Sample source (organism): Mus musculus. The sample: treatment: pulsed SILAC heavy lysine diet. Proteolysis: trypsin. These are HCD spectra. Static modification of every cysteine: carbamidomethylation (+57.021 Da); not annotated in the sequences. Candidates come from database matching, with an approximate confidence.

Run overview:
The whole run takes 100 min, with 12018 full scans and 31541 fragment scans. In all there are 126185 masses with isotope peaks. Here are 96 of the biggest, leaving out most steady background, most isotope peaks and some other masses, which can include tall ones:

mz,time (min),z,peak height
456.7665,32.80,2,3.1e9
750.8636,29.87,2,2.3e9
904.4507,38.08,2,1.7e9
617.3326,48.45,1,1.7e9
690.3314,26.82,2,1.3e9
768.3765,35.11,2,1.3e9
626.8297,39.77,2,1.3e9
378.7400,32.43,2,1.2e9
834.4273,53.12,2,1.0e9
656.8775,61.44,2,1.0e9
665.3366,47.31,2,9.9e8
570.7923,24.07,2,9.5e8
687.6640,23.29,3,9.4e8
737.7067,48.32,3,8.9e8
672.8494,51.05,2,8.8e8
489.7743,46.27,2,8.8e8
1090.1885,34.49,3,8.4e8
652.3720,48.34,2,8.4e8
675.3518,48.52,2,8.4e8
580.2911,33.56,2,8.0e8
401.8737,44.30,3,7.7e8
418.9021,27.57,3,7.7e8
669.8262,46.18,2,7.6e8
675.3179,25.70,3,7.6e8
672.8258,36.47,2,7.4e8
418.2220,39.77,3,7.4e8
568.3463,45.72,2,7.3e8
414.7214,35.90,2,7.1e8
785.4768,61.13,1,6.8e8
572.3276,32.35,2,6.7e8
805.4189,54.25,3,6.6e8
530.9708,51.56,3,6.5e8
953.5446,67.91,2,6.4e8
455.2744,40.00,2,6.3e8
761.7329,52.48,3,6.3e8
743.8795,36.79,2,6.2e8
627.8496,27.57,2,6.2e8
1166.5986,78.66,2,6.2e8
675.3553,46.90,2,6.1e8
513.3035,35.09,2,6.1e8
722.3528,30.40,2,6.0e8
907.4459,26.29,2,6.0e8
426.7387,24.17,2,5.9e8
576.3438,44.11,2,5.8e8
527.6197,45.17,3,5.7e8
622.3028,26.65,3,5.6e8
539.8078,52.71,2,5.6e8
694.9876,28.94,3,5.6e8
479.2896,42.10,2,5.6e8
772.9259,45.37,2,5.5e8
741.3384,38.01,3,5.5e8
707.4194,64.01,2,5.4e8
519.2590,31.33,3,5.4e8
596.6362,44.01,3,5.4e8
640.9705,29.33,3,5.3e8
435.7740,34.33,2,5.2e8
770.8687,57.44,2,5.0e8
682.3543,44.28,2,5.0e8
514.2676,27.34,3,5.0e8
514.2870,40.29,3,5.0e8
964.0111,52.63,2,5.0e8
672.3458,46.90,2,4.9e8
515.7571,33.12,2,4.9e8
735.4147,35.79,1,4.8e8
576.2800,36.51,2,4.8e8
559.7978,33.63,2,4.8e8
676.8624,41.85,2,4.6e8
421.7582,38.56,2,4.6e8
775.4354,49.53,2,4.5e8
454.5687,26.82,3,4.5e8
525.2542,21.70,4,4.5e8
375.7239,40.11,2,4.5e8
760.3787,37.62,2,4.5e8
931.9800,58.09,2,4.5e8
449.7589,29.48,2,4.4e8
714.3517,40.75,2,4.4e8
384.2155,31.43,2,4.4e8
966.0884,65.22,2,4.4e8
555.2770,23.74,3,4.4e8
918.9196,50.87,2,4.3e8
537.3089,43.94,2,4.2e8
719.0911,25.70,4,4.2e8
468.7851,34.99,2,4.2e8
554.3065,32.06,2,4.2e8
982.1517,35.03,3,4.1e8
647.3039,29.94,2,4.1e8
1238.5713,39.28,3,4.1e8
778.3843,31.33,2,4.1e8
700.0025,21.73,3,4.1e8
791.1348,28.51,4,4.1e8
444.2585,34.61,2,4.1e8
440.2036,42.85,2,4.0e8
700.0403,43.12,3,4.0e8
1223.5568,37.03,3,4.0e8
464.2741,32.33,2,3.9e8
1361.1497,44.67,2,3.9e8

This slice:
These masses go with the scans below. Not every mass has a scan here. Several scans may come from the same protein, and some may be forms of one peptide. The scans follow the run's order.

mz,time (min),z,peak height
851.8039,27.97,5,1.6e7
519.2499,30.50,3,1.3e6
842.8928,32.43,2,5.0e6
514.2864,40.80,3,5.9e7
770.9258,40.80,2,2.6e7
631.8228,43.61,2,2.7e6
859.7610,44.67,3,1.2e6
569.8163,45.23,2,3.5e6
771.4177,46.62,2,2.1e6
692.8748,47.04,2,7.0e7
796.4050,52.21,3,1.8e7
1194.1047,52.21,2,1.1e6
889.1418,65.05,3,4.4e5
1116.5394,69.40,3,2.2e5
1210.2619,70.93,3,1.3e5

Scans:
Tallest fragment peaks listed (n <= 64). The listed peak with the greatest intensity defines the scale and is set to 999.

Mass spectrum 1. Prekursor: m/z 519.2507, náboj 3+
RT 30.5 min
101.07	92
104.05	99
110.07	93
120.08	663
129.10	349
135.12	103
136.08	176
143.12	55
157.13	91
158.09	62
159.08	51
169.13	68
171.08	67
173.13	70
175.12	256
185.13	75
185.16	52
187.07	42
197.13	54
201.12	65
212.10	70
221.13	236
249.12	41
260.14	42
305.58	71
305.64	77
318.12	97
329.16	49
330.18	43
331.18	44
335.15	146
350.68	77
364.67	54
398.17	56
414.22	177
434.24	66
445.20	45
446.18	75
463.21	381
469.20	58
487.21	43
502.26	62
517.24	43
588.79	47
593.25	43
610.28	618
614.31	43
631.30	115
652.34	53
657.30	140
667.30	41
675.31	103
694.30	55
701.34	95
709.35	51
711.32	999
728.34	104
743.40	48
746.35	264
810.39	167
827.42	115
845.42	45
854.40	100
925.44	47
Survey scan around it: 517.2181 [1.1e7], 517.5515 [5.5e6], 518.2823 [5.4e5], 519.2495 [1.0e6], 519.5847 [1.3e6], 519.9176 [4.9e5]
Ions assigned: 175.12 -> y1, 335.15 -> y2, 463.21 -> y3, 610.28 -> y4, 305.64 -> y4 2+, 711.32 -> y5, 810.39 -> y6, 260.14 -> b2, 331.18 -> b3, 517.24 -> b5, 675.31 -> b7, 746.35 -> b8, 845.42 -> b9, 158.09 -> y1-NH3, 318.12 -> y2-NH3, 445.20 -> y3-H2O, 446.18 -> y3-NH3, 593.25 -> y4-NH3, 694.30 -> y5-NH3, 657.30 -> b7-H2O, 329.16 -> b7-H2O 2+, 728.34 -> b8-H2O, 364.67 -> b8-H2O 2+, 159.08 -> GT internal, 173.13 -> VT-CO internal, 187.07 -> AD internal, 201.12 -> VT internal, 221.13 -> TF-CO internal, 249.12 -> TF internal, 101.07 -> imm Q, 104.05 -> imm M, 120.08 -> imm F
Proposed peptide: MKADAGTAVTFQCR (prob. 98%)
Protein: Cartilage intermediate layer protein 2 (Cilp2, D3Z7H8)

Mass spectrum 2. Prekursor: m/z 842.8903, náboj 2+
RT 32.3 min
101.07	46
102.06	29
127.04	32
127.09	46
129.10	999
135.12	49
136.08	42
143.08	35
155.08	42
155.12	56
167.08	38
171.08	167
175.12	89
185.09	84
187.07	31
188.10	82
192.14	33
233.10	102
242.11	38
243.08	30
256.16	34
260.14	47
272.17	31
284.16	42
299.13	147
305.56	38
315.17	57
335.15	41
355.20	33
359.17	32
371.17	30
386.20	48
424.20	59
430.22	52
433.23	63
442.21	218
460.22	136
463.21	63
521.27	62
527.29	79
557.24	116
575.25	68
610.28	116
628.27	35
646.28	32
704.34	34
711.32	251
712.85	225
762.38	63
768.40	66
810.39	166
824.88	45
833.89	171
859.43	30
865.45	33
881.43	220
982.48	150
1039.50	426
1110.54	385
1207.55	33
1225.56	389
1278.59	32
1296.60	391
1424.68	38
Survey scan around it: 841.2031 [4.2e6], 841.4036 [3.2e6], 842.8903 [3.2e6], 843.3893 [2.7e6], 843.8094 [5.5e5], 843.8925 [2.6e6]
Relative to scan 1, the neutral mass is about 129.04 Da heavier. The peaks in common include scan 1's y1, y2, y3, y4, y5 and y6. Shifted by that mass: scan 1's b3 to 460.22 (b4 here), b5 to 646.28 (b6 here).
Ions assigned: 175.12 -> y1, 335.15 -> y2, 463.21 -> y3, 610.28 -> y4, 711.32 -> y5, 810.39 -> y6, 881.43 -> y7, 982.48 -> y8, 1039.50 -> y9, 1110.54 -> y10, 1225.56 -> y11, 1296.60 -> y12, 1424.68 -> y13, 712.85 -> y13 2+, 460.22 -> b4, 575.25 -> b5, 646.28 -> b6, 1207.55 -> y11-H2O, 1278.59 -> y12-H2O, 704.34 -> y13-NH3 2+, 243.08 -> b2-H2O, 371.17 -> b3-H2O, 442.21 -> b4-H2O, 557.24 -> b5-H2O, 628.27 -> b6-H2O, 102.06 -> a1, 233.10 -> a2, 833.89 -> prec-H2O 2+, 187.07 -> AD internal, 260.14 -> MK internal, 315.17 -> KAD internal, 386.20 -> KADA internal, 101.07 -> imm Q
Proposed peptide: EMKADAGTAVTFQCR (prob. 99%)
Protein: Cartilage intermediate layer protein 2 (Cilp2, D3Z7H8)

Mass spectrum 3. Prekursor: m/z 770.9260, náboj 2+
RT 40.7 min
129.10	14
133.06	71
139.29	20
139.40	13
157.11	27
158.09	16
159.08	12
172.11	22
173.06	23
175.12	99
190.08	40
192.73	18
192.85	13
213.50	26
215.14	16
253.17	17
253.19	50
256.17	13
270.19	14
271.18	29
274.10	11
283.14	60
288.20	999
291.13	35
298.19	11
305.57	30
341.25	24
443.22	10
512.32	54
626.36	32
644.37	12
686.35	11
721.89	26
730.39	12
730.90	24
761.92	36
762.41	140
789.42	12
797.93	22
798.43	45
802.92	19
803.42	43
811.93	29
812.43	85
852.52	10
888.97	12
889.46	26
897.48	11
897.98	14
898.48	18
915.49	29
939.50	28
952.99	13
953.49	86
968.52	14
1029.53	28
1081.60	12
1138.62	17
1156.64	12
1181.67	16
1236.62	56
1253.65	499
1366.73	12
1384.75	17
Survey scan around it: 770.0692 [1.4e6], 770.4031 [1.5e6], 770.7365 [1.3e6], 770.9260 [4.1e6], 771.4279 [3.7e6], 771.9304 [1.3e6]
Ions assigned: 175.12 -> y1, 288.20 -> y2, 644.37 -> y6, 915.49 -> y9, 1029.53 -> y10, 1384.75 -> y13, 270.19 -> b2, 512.32 -> b4, 626.36 -> b5, 897.48 -> b8, 968.52 -> b9, 1081.60 -> b10, 1138.62 -> b11, 1253.65 -> b12, 1366.73 -> b13, 157.11 -> y1-H2O, 158.09 -> y1-NH3, 271.18 -> y2-NH3, 443.22 -> y4-NH3, 253.17 -> b2-NH3, 1236.62 -> b12-NH3, 761.92 -> prec-H2O 2+, 762.41 -> prec-NH3 2+, 159.08 -> SA internal, 173.06 -> GD internal
Proposed peptide: RLLENPSSALGDIR (prob. 99%)
Protein: Cartilage intermediate layer protein 2 (Cilp2, D3Z7H8)

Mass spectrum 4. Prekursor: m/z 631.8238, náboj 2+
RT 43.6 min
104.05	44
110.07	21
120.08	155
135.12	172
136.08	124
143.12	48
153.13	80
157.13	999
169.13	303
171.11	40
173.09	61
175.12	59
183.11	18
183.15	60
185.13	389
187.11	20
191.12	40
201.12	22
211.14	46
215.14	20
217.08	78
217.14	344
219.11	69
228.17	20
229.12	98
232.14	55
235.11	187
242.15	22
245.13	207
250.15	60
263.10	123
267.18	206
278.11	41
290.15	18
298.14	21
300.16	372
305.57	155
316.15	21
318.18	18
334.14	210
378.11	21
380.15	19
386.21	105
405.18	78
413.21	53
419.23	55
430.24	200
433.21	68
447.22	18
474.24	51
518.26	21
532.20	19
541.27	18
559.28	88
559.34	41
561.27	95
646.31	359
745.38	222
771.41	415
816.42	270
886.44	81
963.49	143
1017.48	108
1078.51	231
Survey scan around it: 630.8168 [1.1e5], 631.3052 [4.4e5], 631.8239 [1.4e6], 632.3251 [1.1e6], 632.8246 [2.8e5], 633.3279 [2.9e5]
Ions assigned: 153.13 -> y1, 267.18 -> y2, 430.24 -> y3, 559.28 -> y4, 646.31 -> y5, 745.38 -> y6, 816.42 -> y7, 963.49 -> y8, 1078.51 -> y9, 185.13 -> b2, 300.16 -> b3, 447.22 -> b4, 518.26 -> b5, 135.12 -> y1-H2O, 250.15 -> y2-NH3, 413.21 -> y3-NH3, 541.27 -> y4-H2O, 157.13 -> a2, 419.23 -> a4, 143.12 -> AV-CO internal, 171.11 -> AV internal, 187.11 -> VS internal, 191.12 -> FA-CO internal, 201.12 -> LD-CO internal, 217.08 -> SE internal, 219.11 -> FA internal, 229.12 -> LD internal, 235.11 -> DF-CO internal, 263.10 -> DF internal, 278.11 -> YN internal, 298.14 -> VSE-H2O internal, 316.15 -> VSE internal, 318.18 -> FAV internal, 334.14 -> DFA internal, 380.15 -> SEY internal, 433.21 -> DFAV internal, 120.08 -> imm F, 136.08 -> imm Y
Proposed peptide: ALDFAVSEYNK(+6) (prob. 99%)
Protein: Cystatin-C (Cst3, P21460)

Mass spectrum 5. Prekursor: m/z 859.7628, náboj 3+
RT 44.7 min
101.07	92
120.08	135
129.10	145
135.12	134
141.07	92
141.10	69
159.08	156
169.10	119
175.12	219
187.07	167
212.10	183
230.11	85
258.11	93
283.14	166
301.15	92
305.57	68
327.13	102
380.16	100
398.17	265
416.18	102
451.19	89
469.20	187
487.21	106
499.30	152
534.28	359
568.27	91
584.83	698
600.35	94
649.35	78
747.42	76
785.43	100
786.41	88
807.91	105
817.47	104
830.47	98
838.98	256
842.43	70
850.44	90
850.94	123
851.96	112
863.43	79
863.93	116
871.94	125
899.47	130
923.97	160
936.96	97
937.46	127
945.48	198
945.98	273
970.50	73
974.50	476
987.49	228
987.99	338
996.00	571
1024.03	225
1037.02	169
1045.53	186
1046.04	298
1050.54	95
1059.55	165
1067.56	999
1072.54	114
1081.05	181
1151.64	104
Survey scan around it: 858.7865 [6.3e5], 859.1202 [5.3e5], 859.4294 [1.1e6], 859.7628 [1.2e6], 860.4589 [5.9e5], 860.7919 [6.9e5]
Ions assigned: 175.12 -> y1, 747.42 -> y6, 584.83 -> y10 2+, 649.35 -> y11 2+, 871.94 -> y14 2+, 945.48 -> y15 2+, 996.00 -> y16 2+, 1045.53 -> y17 2+, 1081.05 -> y18 2+, 187.07 -> b2, 258.11 -> b3, 416.18 -> b5, 487.21 -> b6, 1151.64 -> y10-NH3, 863.43 -> y14-NH3 2+, 936.96 -> y15-NH3 2+, 987.49 -> y16-NH3 2+, 1037.02 -> y17-NH3 2+, 1072.54 -> y18-NH3 2+, 398.17 -> b5-H2O, 469.20 -> b6-H2O, 568.27 -> b7-H2O, 159.08 -> a2, 230.11 -> a3, 141.10 -> PA-CO internal, 169.10 -> PA internal, 301.15 -> AGTA internal, 101.07 -> imm Q, 120.08 -> imm F, 863.93 -> y14-NH3 2+ 13C, 937.46 -> y15-NH3 2+ 13C, 945.98 -> y15 2+ 13C, 987.99 -> y16-NH3 2+ 13C, 1046.04 -> y17 2+ 13C
Proposed peptide: ADAGTAVTFQ(deam)CREPPARPSLFQR isolated at M+1 (prob. 90%)
Protein: Cartilage intermediate layer protein 2 (Cilp2, D3Z7H8)

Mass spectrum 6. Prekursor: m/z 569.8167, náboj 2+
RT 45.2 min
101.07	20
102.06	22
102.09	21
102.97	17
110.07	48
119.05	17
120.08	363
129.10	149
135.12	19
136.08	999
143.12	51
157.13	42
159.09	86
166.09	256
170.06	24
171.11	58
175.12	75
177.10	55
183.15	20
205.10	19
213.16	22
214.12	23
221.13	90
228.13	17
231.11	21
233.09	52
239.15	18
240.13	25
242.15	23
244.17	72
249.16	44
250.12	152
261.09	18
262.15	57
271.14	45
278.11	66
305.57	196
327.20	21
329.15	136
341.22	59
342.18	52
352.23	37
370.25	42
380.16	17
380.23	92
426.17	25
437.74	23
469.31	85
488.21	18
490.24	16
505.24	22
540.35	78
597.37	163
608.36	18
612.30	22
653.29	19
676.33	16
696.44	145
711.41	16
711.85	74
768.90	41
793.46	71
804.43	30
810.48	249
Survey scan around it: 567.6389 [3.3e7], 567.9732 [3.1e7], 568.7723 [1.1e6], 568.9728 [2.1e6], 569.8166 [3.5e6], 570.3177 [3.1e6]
Ions assigned: 166.09 -> y1, 329.15 -> y2, 370.25 -> b3, 469.31 -> b4, 540.35 -> b5, 597.37 -> b6, 696.44 -> b7, 810.48 -> b8, 426.17 -> y3-NH3, 653.29 -> y6-NH3, 239.15 -> b2-H2O, 240.13 -> b2-NH3, 352.23 -> b3-H2O, 793.46 -> b8-NH3, 143.12 -> VA-CO internal, 171.11 -> VA internal, 213.16 -> LV internal, 214.12 -> VN internal, 228.13 -> VAG internal, 242.15 -> QL internal, 250.12 -> NY-CO internal, 271.14 -> GVN internal, 278.11 -> NY internal, 327.20 -> VAGV internal, 341.22 -> QLV internal, 342.18 -> AGVN internal, 101.07 -> imm Q, 120.08 -> imm F, 136.08 -> imm Y
Proposed peptide: KQLVAGVNYF (prob. 99%)
Protein: Cystatin-C (Cst3, P21460)

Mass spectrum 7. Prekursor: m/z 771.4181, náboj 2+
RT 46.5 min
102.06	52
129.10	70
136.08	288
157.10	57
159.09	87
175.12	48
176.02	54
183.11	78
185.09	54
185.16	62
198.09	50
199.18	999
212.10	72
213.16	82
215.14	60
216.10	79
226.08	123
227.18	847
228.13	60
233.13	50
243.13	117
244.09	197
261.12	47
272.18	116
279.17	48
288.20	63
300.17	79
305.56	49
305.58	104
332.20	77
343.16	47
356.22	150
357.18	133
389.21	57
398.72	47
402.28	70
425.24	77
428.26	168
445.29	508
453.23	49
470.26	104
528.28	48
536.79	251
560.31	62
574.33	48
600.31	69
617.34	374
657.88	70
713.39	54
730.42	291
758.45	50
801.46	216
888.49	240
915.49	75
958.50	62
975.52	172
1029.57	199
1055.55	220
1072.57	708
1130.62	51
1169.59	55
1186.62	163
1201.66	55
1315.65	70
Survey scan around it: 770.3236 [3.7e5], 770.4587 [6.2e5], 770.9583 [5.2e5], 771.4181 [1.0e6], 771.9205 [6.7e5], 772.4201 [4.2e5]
Ions assigned: 175.12 -> y1, 332.20 -> y2, 445.29 -> y3, 560.31 -> y4, 617.34 -> y5, 730.42 -> y6, 801.46 -> y7, 888.49 -> y8, 975.52 -> y9, 1072.57 -> y10, 536.79 -> y10 2+, 1186.62 -> y11, 1315.65 -> y12, 227.18 -> b2, 356.22 -> b3, 470.26 -> b4, 428.26 -> y3-NH3, 600.31 -> y5-NH3, 713.39 -> y6-NH3, 958.50 -> y9-NH3, 1055.55 -> y10-NH3, 528.28 -> y10-NH3 2+, 1169.59 -> y11-NH3, 453.23 -> b4-NH3, 199.18 -> a2, 157.10 -> PS-CO internal, 185.09 -> PS internal, 212.10 -> NP internal, 215.14 -> LE-CO internal, 216.10 -> EN-CO internal, 226.08 -> EN-H2O internal, 243.13 -> LE internal, 244.09 -> EN internal, 343.16 -> PSSA internal, 357.18 -> LEN internal, 102.06 -> imm E
Proposed peptide: LLENPSSALGDIR(cit)R (prob. 70%); LLENPSSALGDIRR(cit) (prob. 20%)
The peaks do not settle the modification site.
Protein: Cartilage intermediate layer protein 2 (Cilp2, D3Z7H8)

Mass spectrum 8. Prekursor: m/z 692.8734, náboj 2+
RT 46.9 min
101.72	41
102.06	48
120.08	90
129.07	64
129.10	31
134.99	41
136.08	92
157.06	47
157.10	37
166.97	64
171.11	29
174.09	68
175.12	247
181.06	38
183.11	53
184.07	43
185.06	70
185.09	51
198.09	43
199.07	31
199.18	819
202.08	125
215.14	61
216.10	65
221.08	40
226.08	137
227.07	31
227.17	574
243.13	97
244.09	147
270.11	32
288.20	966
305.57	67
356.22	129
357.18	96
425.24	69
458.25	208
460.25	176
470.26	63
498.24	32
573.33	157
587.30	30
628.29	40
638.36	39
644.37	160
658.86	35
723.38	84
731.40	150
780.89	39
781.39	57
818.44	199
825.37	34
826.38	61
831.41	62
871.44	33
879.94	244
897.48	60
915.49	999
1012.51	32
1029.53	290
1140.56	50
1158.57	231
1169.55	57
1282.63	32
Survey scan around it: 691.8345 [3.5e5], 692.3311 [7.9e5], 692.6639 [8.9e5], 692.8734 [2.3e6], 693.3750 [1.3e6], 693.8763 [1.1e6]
Compared with scan 3, this peptide measures about 156.11 Da lighter. Recurring here: that scan's y1, y2, y6, y9 and y10. Moved by the same mass: that scan's b4 to 356.22 (b3 here), b5 to 470.26 (b4 here).
Ions assigned: 175.12 -> y1, 288.20 -> y2, 460.25 -> y4, 573.33 -> y5, 644.37 -> y6, 731.40 -> y7, 818.44 -> y8, 915.49 -> y9, 458.25 -> y9 2+, 1029.53 -> y10, 1158.57 -> y11, 227.17 -> b2, 356.22 -> b3, 470.26 -> b4, 897.48 -> y9-H2O, 1012.51 -> y10-NH3, 1140.56 -> y11-H2O, 199.18 -> a2, 157.10 -> PS-CO internal, 171.11 -> LG internal, 185.09 -> PS internal, 215.14 -> LE-CO internal, 216.10 -> EN-CO internal, 226.08 -> EN-H2O internal, 243.13 -> LE internal, 244.09 -> EN internal, 357.18 -> LEN internal, 102.06 -> imm E
Proposed peptide: LLENPSSALGDIR (prob. 99%)
Protein: Cartilage intermediate layer protein 2 (Cilp2, D3Z7H8)

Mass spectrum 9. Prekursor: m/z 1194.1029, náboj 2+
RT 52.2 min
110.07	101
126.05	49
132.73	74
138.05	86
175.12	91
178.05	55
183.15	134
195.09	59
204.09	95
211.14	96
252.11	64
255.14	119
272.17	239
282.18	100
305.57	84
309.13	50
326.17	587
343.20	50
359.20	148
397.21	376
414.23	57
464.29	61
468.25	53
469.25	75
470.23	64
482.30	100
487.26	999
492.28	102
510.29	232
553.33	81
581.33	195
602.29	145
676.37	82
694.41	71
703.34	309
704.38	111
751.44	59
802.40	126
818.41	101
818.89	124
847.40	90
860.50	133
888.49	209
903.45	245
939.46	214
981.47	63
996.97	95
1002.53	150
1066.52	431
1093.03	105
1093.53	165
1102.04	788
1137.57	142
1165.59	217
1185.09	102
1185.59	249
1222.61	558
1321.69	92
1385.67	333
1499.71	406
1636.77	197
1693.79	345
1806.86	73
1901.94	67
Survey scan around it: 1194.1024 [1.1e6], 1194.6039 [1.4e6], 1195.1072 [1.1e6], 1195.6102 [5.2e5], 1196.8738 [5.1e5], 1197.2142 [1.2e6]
Ions assigned: 175.12 -> y1, 272.17 -> y2, 359.20 -> y3, 487.26 -> y4, 602.29 -> y5, 703.34 -> y6, 802.40 -> y7, 903.45 -> y8, 1066.52 -> y9, 1385.67 -> y12, 1499.71 -> y13, 1636.77 -> y14, 818.89 -> y14 2+, 1693.79 -> y15, 847.40 -> y15 2+, 1806.86 -> y16, 939.46 -> y17 2+, 996.97 -> y18 2+, 1102.04 -> y20 2+, 282.18 -> b3, 510.29 -> b5, 581.33 -> b6, 694.41 -> b7, 751.44 -> b8, 888.49 -> b9, 1002.53 -> b10, 1165.59 -> b11, 1321.69 -> b13, 255.14 -> y2-NH3, 469.25 -> y4-H2O, 470.23 -> y4-NH3, 1093.03 -> y20-H2O 2+, 1093.53 -> y20-NH3 2+, 492.28 -> b5-H2O, 482.30 -> a5, 553.33 -> a6, 860.50 -> a9, 1185.09 -> prec-H2O 2+, 1185.59 -> prec-NH3 2+, 183.15 -> PL-CO internal, 195.09 -> GH internal, 211.14 -> PL internal, 252.11 -> HN internal, 309.13 -> GHN internal, 326.17 -> PLD internal, 397.21 -> APLD internal, 110.07 -> imm H
Proposed peptide: LAPLDALGHNYGVYTVTDQSPR (prob. 99%)
Protein: Cartilage intermediate layer protein 2 (Cilp2, D3Z7H8)

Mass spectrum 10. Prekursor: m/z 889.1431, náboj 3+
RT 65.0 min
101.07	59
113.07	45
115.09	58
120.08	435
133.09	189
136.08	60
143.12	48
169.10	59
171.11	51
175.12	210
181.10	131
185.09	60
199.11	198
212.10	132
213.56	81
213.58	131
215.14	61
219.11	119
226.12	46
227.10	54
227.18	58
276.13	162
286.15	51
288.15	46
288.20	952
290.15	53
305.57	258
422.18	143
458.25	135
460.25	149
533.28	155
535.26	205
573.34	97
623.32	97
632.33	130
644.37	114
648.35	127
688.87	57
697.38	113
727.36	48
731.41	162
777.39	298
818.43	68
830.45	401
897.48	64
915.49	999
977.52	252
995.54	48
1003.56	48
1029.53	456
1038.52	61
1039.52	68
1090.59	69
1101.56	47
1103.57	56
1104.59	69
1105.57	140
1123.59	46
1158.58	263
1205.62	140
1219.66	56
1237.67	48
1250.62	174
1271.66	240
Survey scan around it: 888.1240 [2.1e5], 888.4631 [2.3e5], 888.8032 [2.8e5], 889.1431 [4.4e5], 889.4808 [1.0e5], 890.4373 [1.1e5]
Ions assigned: 175.12 -> y1, 288.20 -> y2, 460.25 -> y4, 573.34 -> y5, 644.37 -> y6, 731.41 -> y7, 818.43 -> y8, 915.49 -> y9, 458.25 -> y9 2+, 1029.53 -> y10, 1158.58 -> y11, 1271.66 -> y12, 1219.66 -> y22 2+, 227.10 -> b2, 648.35 -> b6, 697.38 -> b12 2+, 897.48 -> y9-H2O, 533.28 -> b5-H2O, 830.45 -> b8-H2O, 977.52 -> b9-H2O, 632.33 -> b11-NH3 2+, 688.87 -> b12-NH3 2+, 199.11 -> a2, 143.12 -> LG-CO internal, 169.10 -> PA internal, 171.11 -> LG internal, 185.09 -> PS internal, 212.10 -> NP internal, 227.18 -> LL internal, 286.15 -> Q(deam)R internal, 120.08 -> imm F
Proposed peptide: EPPARPSLFQ(deam)RLLENPSSALGDIR isolated at M+1 (prob. 80%); EPPARPSLFQRLLENPSSALGDIR isolated at M+2 (prob. 5%)
Deamidation and a 13C precursor both add about 1 Da.
Protein: Cartilage intermediate layer protein 2 (Cilp2, D3Z7H8)

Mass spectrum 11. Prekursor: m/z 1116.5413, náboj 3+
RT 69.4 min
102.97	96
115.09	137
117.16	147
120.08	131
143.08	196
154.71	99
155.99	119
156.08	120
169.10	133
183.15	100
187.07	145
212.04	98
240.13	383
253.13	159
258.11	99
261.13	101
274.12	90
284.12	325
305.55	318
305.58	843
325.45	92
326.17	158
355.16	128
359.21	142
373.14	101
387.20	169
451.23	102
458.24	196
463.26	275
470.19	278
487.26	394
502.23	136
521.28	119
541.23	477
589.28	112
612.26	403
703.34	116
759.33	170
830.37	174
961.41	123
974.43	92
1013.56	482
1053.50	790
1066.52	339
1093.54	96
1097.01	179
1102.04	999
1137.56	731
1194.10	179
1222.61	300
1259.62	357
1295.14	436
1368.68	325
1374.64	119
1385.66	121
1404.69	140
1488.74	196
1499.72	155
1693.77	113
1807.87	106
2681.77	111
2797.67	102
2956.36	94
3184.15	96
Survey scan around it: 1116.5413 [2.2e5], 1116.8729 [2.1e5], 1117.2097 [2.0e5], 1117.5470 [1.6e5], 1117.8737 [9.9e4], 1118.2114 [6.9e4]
Against scan 9, the neutral mass is about 960.41 Da heavier. Shared peaks include that scan's y3, y4, y6, y9, y12, y13, y15 and y20 2+.
Ions assigned: 359.21 -> y3, 487.26 -> y4, 703.34 -> y6, 1066.52 -> y9, 1222.61 -> y11, 1385.66 -> y12, 1499.72 -> y13, 1693.77 -> y15, 1102.04 -> y20 2+, 1137.56 -> y21 2+, 1194.10 -> y22 2+, 1259.62 -> y23 2+, 1295.14 -> y24 2+, 1368.68 -> y25 2+, 143.08 -> b2, 258.11 -> b3, 373.14 -> b4, 470.19 -> b5, 541.23 -> b6, 612.26 -> b7, 759.33 -> b8, 830.37 -> b9, 961.41 -> b10, 1093.54 -> y20-NH3 2+, 115.09 -> a2, 169.10 -> PA internal, 187.07 -> AD internal, 240.13 -> PAA internal, 284.12 -> DPA internal, 326.17 -> PLD internal, 355.16 -> DPAA internal, 387.20 -> PAAF internal, 458.24 -> PAAFA internal, 463.26 -> VYTV internal, 589.28 -> PAAFAM internal, 120.08 -> imm F
Proposed peptide: AADDPAAFAMLAPLDALGHNYGVYTVTDQSPR (prob. 99%)
Protein: Cartilage intermediate layer protein 2 (Cilp2, D3Z7H8)

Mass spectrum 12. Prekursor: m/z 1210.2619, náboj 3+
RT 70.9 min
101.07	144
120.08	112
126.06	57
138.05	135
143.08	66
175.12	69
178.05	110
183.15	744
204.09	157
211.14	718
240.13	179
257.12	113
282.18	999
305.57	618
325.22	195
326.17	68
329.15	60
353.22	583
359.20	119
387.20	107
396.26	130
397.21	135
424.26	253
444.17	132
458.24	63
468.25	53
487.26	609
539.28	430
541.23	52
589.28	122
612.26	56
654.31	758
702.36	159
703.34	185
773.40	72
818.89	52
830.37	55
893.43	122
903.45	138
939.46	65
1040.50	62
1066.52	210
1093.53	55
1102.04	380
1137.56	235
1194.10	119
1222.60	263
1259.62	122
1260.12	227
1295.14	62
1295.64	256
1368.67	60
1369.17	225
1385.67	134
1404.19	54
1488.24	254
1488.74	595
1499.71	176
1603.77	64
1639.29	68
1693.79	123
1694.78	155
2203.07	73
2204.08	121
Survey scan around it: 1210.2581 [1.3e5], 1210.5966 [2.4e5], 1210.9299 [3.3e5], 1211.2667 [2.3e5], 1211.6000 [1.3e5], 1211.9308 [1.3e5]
Compared with scan 11, this peptide measures about 281.16 Da heavier. Recurring here: that scan's y13, y15, y20 2+, y21 2+, y22 2+, y23 2+, y24 2+ and y25 2+. Moved by the same mass: that scan's b3 to 539.28 (b6 here), b4 to 654.31 (b7 here), b7 to 893.43 (b10 here), b8 to 1040.50 (b11 here).
Ions assigned: 175.12 -> y1, 359.20 -> y3, 487.26 -> y4, 703.34 -> y6, 903.45 -> y8, 1066.52 -> y9, 1222.60 -> y11, 1385.67 -> y12, 1499.71 -> y13, 818.89 -> y14 2+, 1693.79 -> y15, 939.46 -> y17 2+, 2203.07 -> y20, 1102.04 -> y20 2+, 1137.56 -> y21 2+, 1194.10 -> y22 2+, 1259.62 -> y23 2+, 1295.14 -> y24 2+, 1368.67 -> y25 2+, 1404.19 -> y26 2+, 1488.24 -> y28 2+, 211.14 -> b2, 282.18 -> b3, 353.22 -> b4, 424.26 -> b5, 539.28 -> b6, 654.31 -> b7, 893.43 -> b10, 1040.50 -> b11, 1093.53 -> b12-H2O, 183.15 -> a2, 325.22 -> a4, 396.26 -> a5, 143.08 -> AA internal, 240.13 -> PAA internal, 326.17 -> PLD internal, 329.15 -> AAAD internal, 387.20 -> PAAF internal, 397.21 -> APLD internal, 458.24 -> PAAFA internal, 589.28 -> PAAFAM internal, 101.07 -> imm Q, 120.08 -> imm F, 1260.12 -> y23 2+ 13C, 1488.74 -> y28 2+ 13C, 1694.78 -> y15 13C, 2204.08 -> y20 13C
Proposed peptide: PLAAADDPAAFAMLAPLDALGHNYGVYTVTDQSPR (prob. 99%)
Protein: Cartilage intermediate layer protein 2 (Cilp2, D3Z7H8)

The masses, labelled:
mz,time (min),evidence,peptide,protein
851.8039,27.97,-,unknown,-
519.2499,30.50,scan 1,MKADAGTAVTFQCR,Cilp2
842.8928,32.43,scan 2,EMKADAGTAVTFQCR,Cilp2
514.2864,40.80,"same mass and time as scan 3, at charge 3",RLLENPSSALGDIR,Cilp2
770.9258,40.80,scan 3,RLLENPSSALGDIR,Cilp2
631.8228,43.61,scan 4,ALDFAVSEYNK(+6),Cst3
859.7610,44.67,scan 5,ADAGTAVTFQ(deam)CREPPARPSLFQR isolated at M+1,Cilp2
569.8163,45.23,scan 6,KQLVAGVNYF,Cst3
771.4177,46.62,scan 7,LLENPSSALGDIR(cit)R (site uncertain),Cilp2
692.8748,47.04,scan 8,LLENPSSALGDIR,Cilp2
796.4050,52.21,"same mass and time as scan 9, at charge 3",LAPLDALGHNYGVYTVTDQSPR,Cilp2
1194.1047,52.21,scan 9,LAPLDALGHNYGVYTVTDQSPR,Cilp2
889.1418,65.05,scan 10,EPPARPSLFQ(deam)RLLENPSSALGDIR isolated at M+1 (uncertain),Cilp2
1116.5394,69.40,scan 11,AADDPAAFAMLAPLDALGHNYGVYTVTDQSPR,Cilp2
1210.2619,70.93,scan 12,PLAAADDPAAFAMLAPLDALGHNYGVYTVTDQSPR,Cilp2

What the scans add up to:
- Scans 1, 2, 3, 5, 7, 8, 9, 10, 11 and 12: 10 peptides of Cartilage intermediate layer protein 2 (Cilp2, D3Z7H8). These scans cover residues 1042-1076 and 1097-1136 of its 1162 residues.
- Scans 4 and 6: 2 peptides of Cystatin-C (Cst3, P21460). These scans cover residues 46-56 and 74-83 of its 140 residues.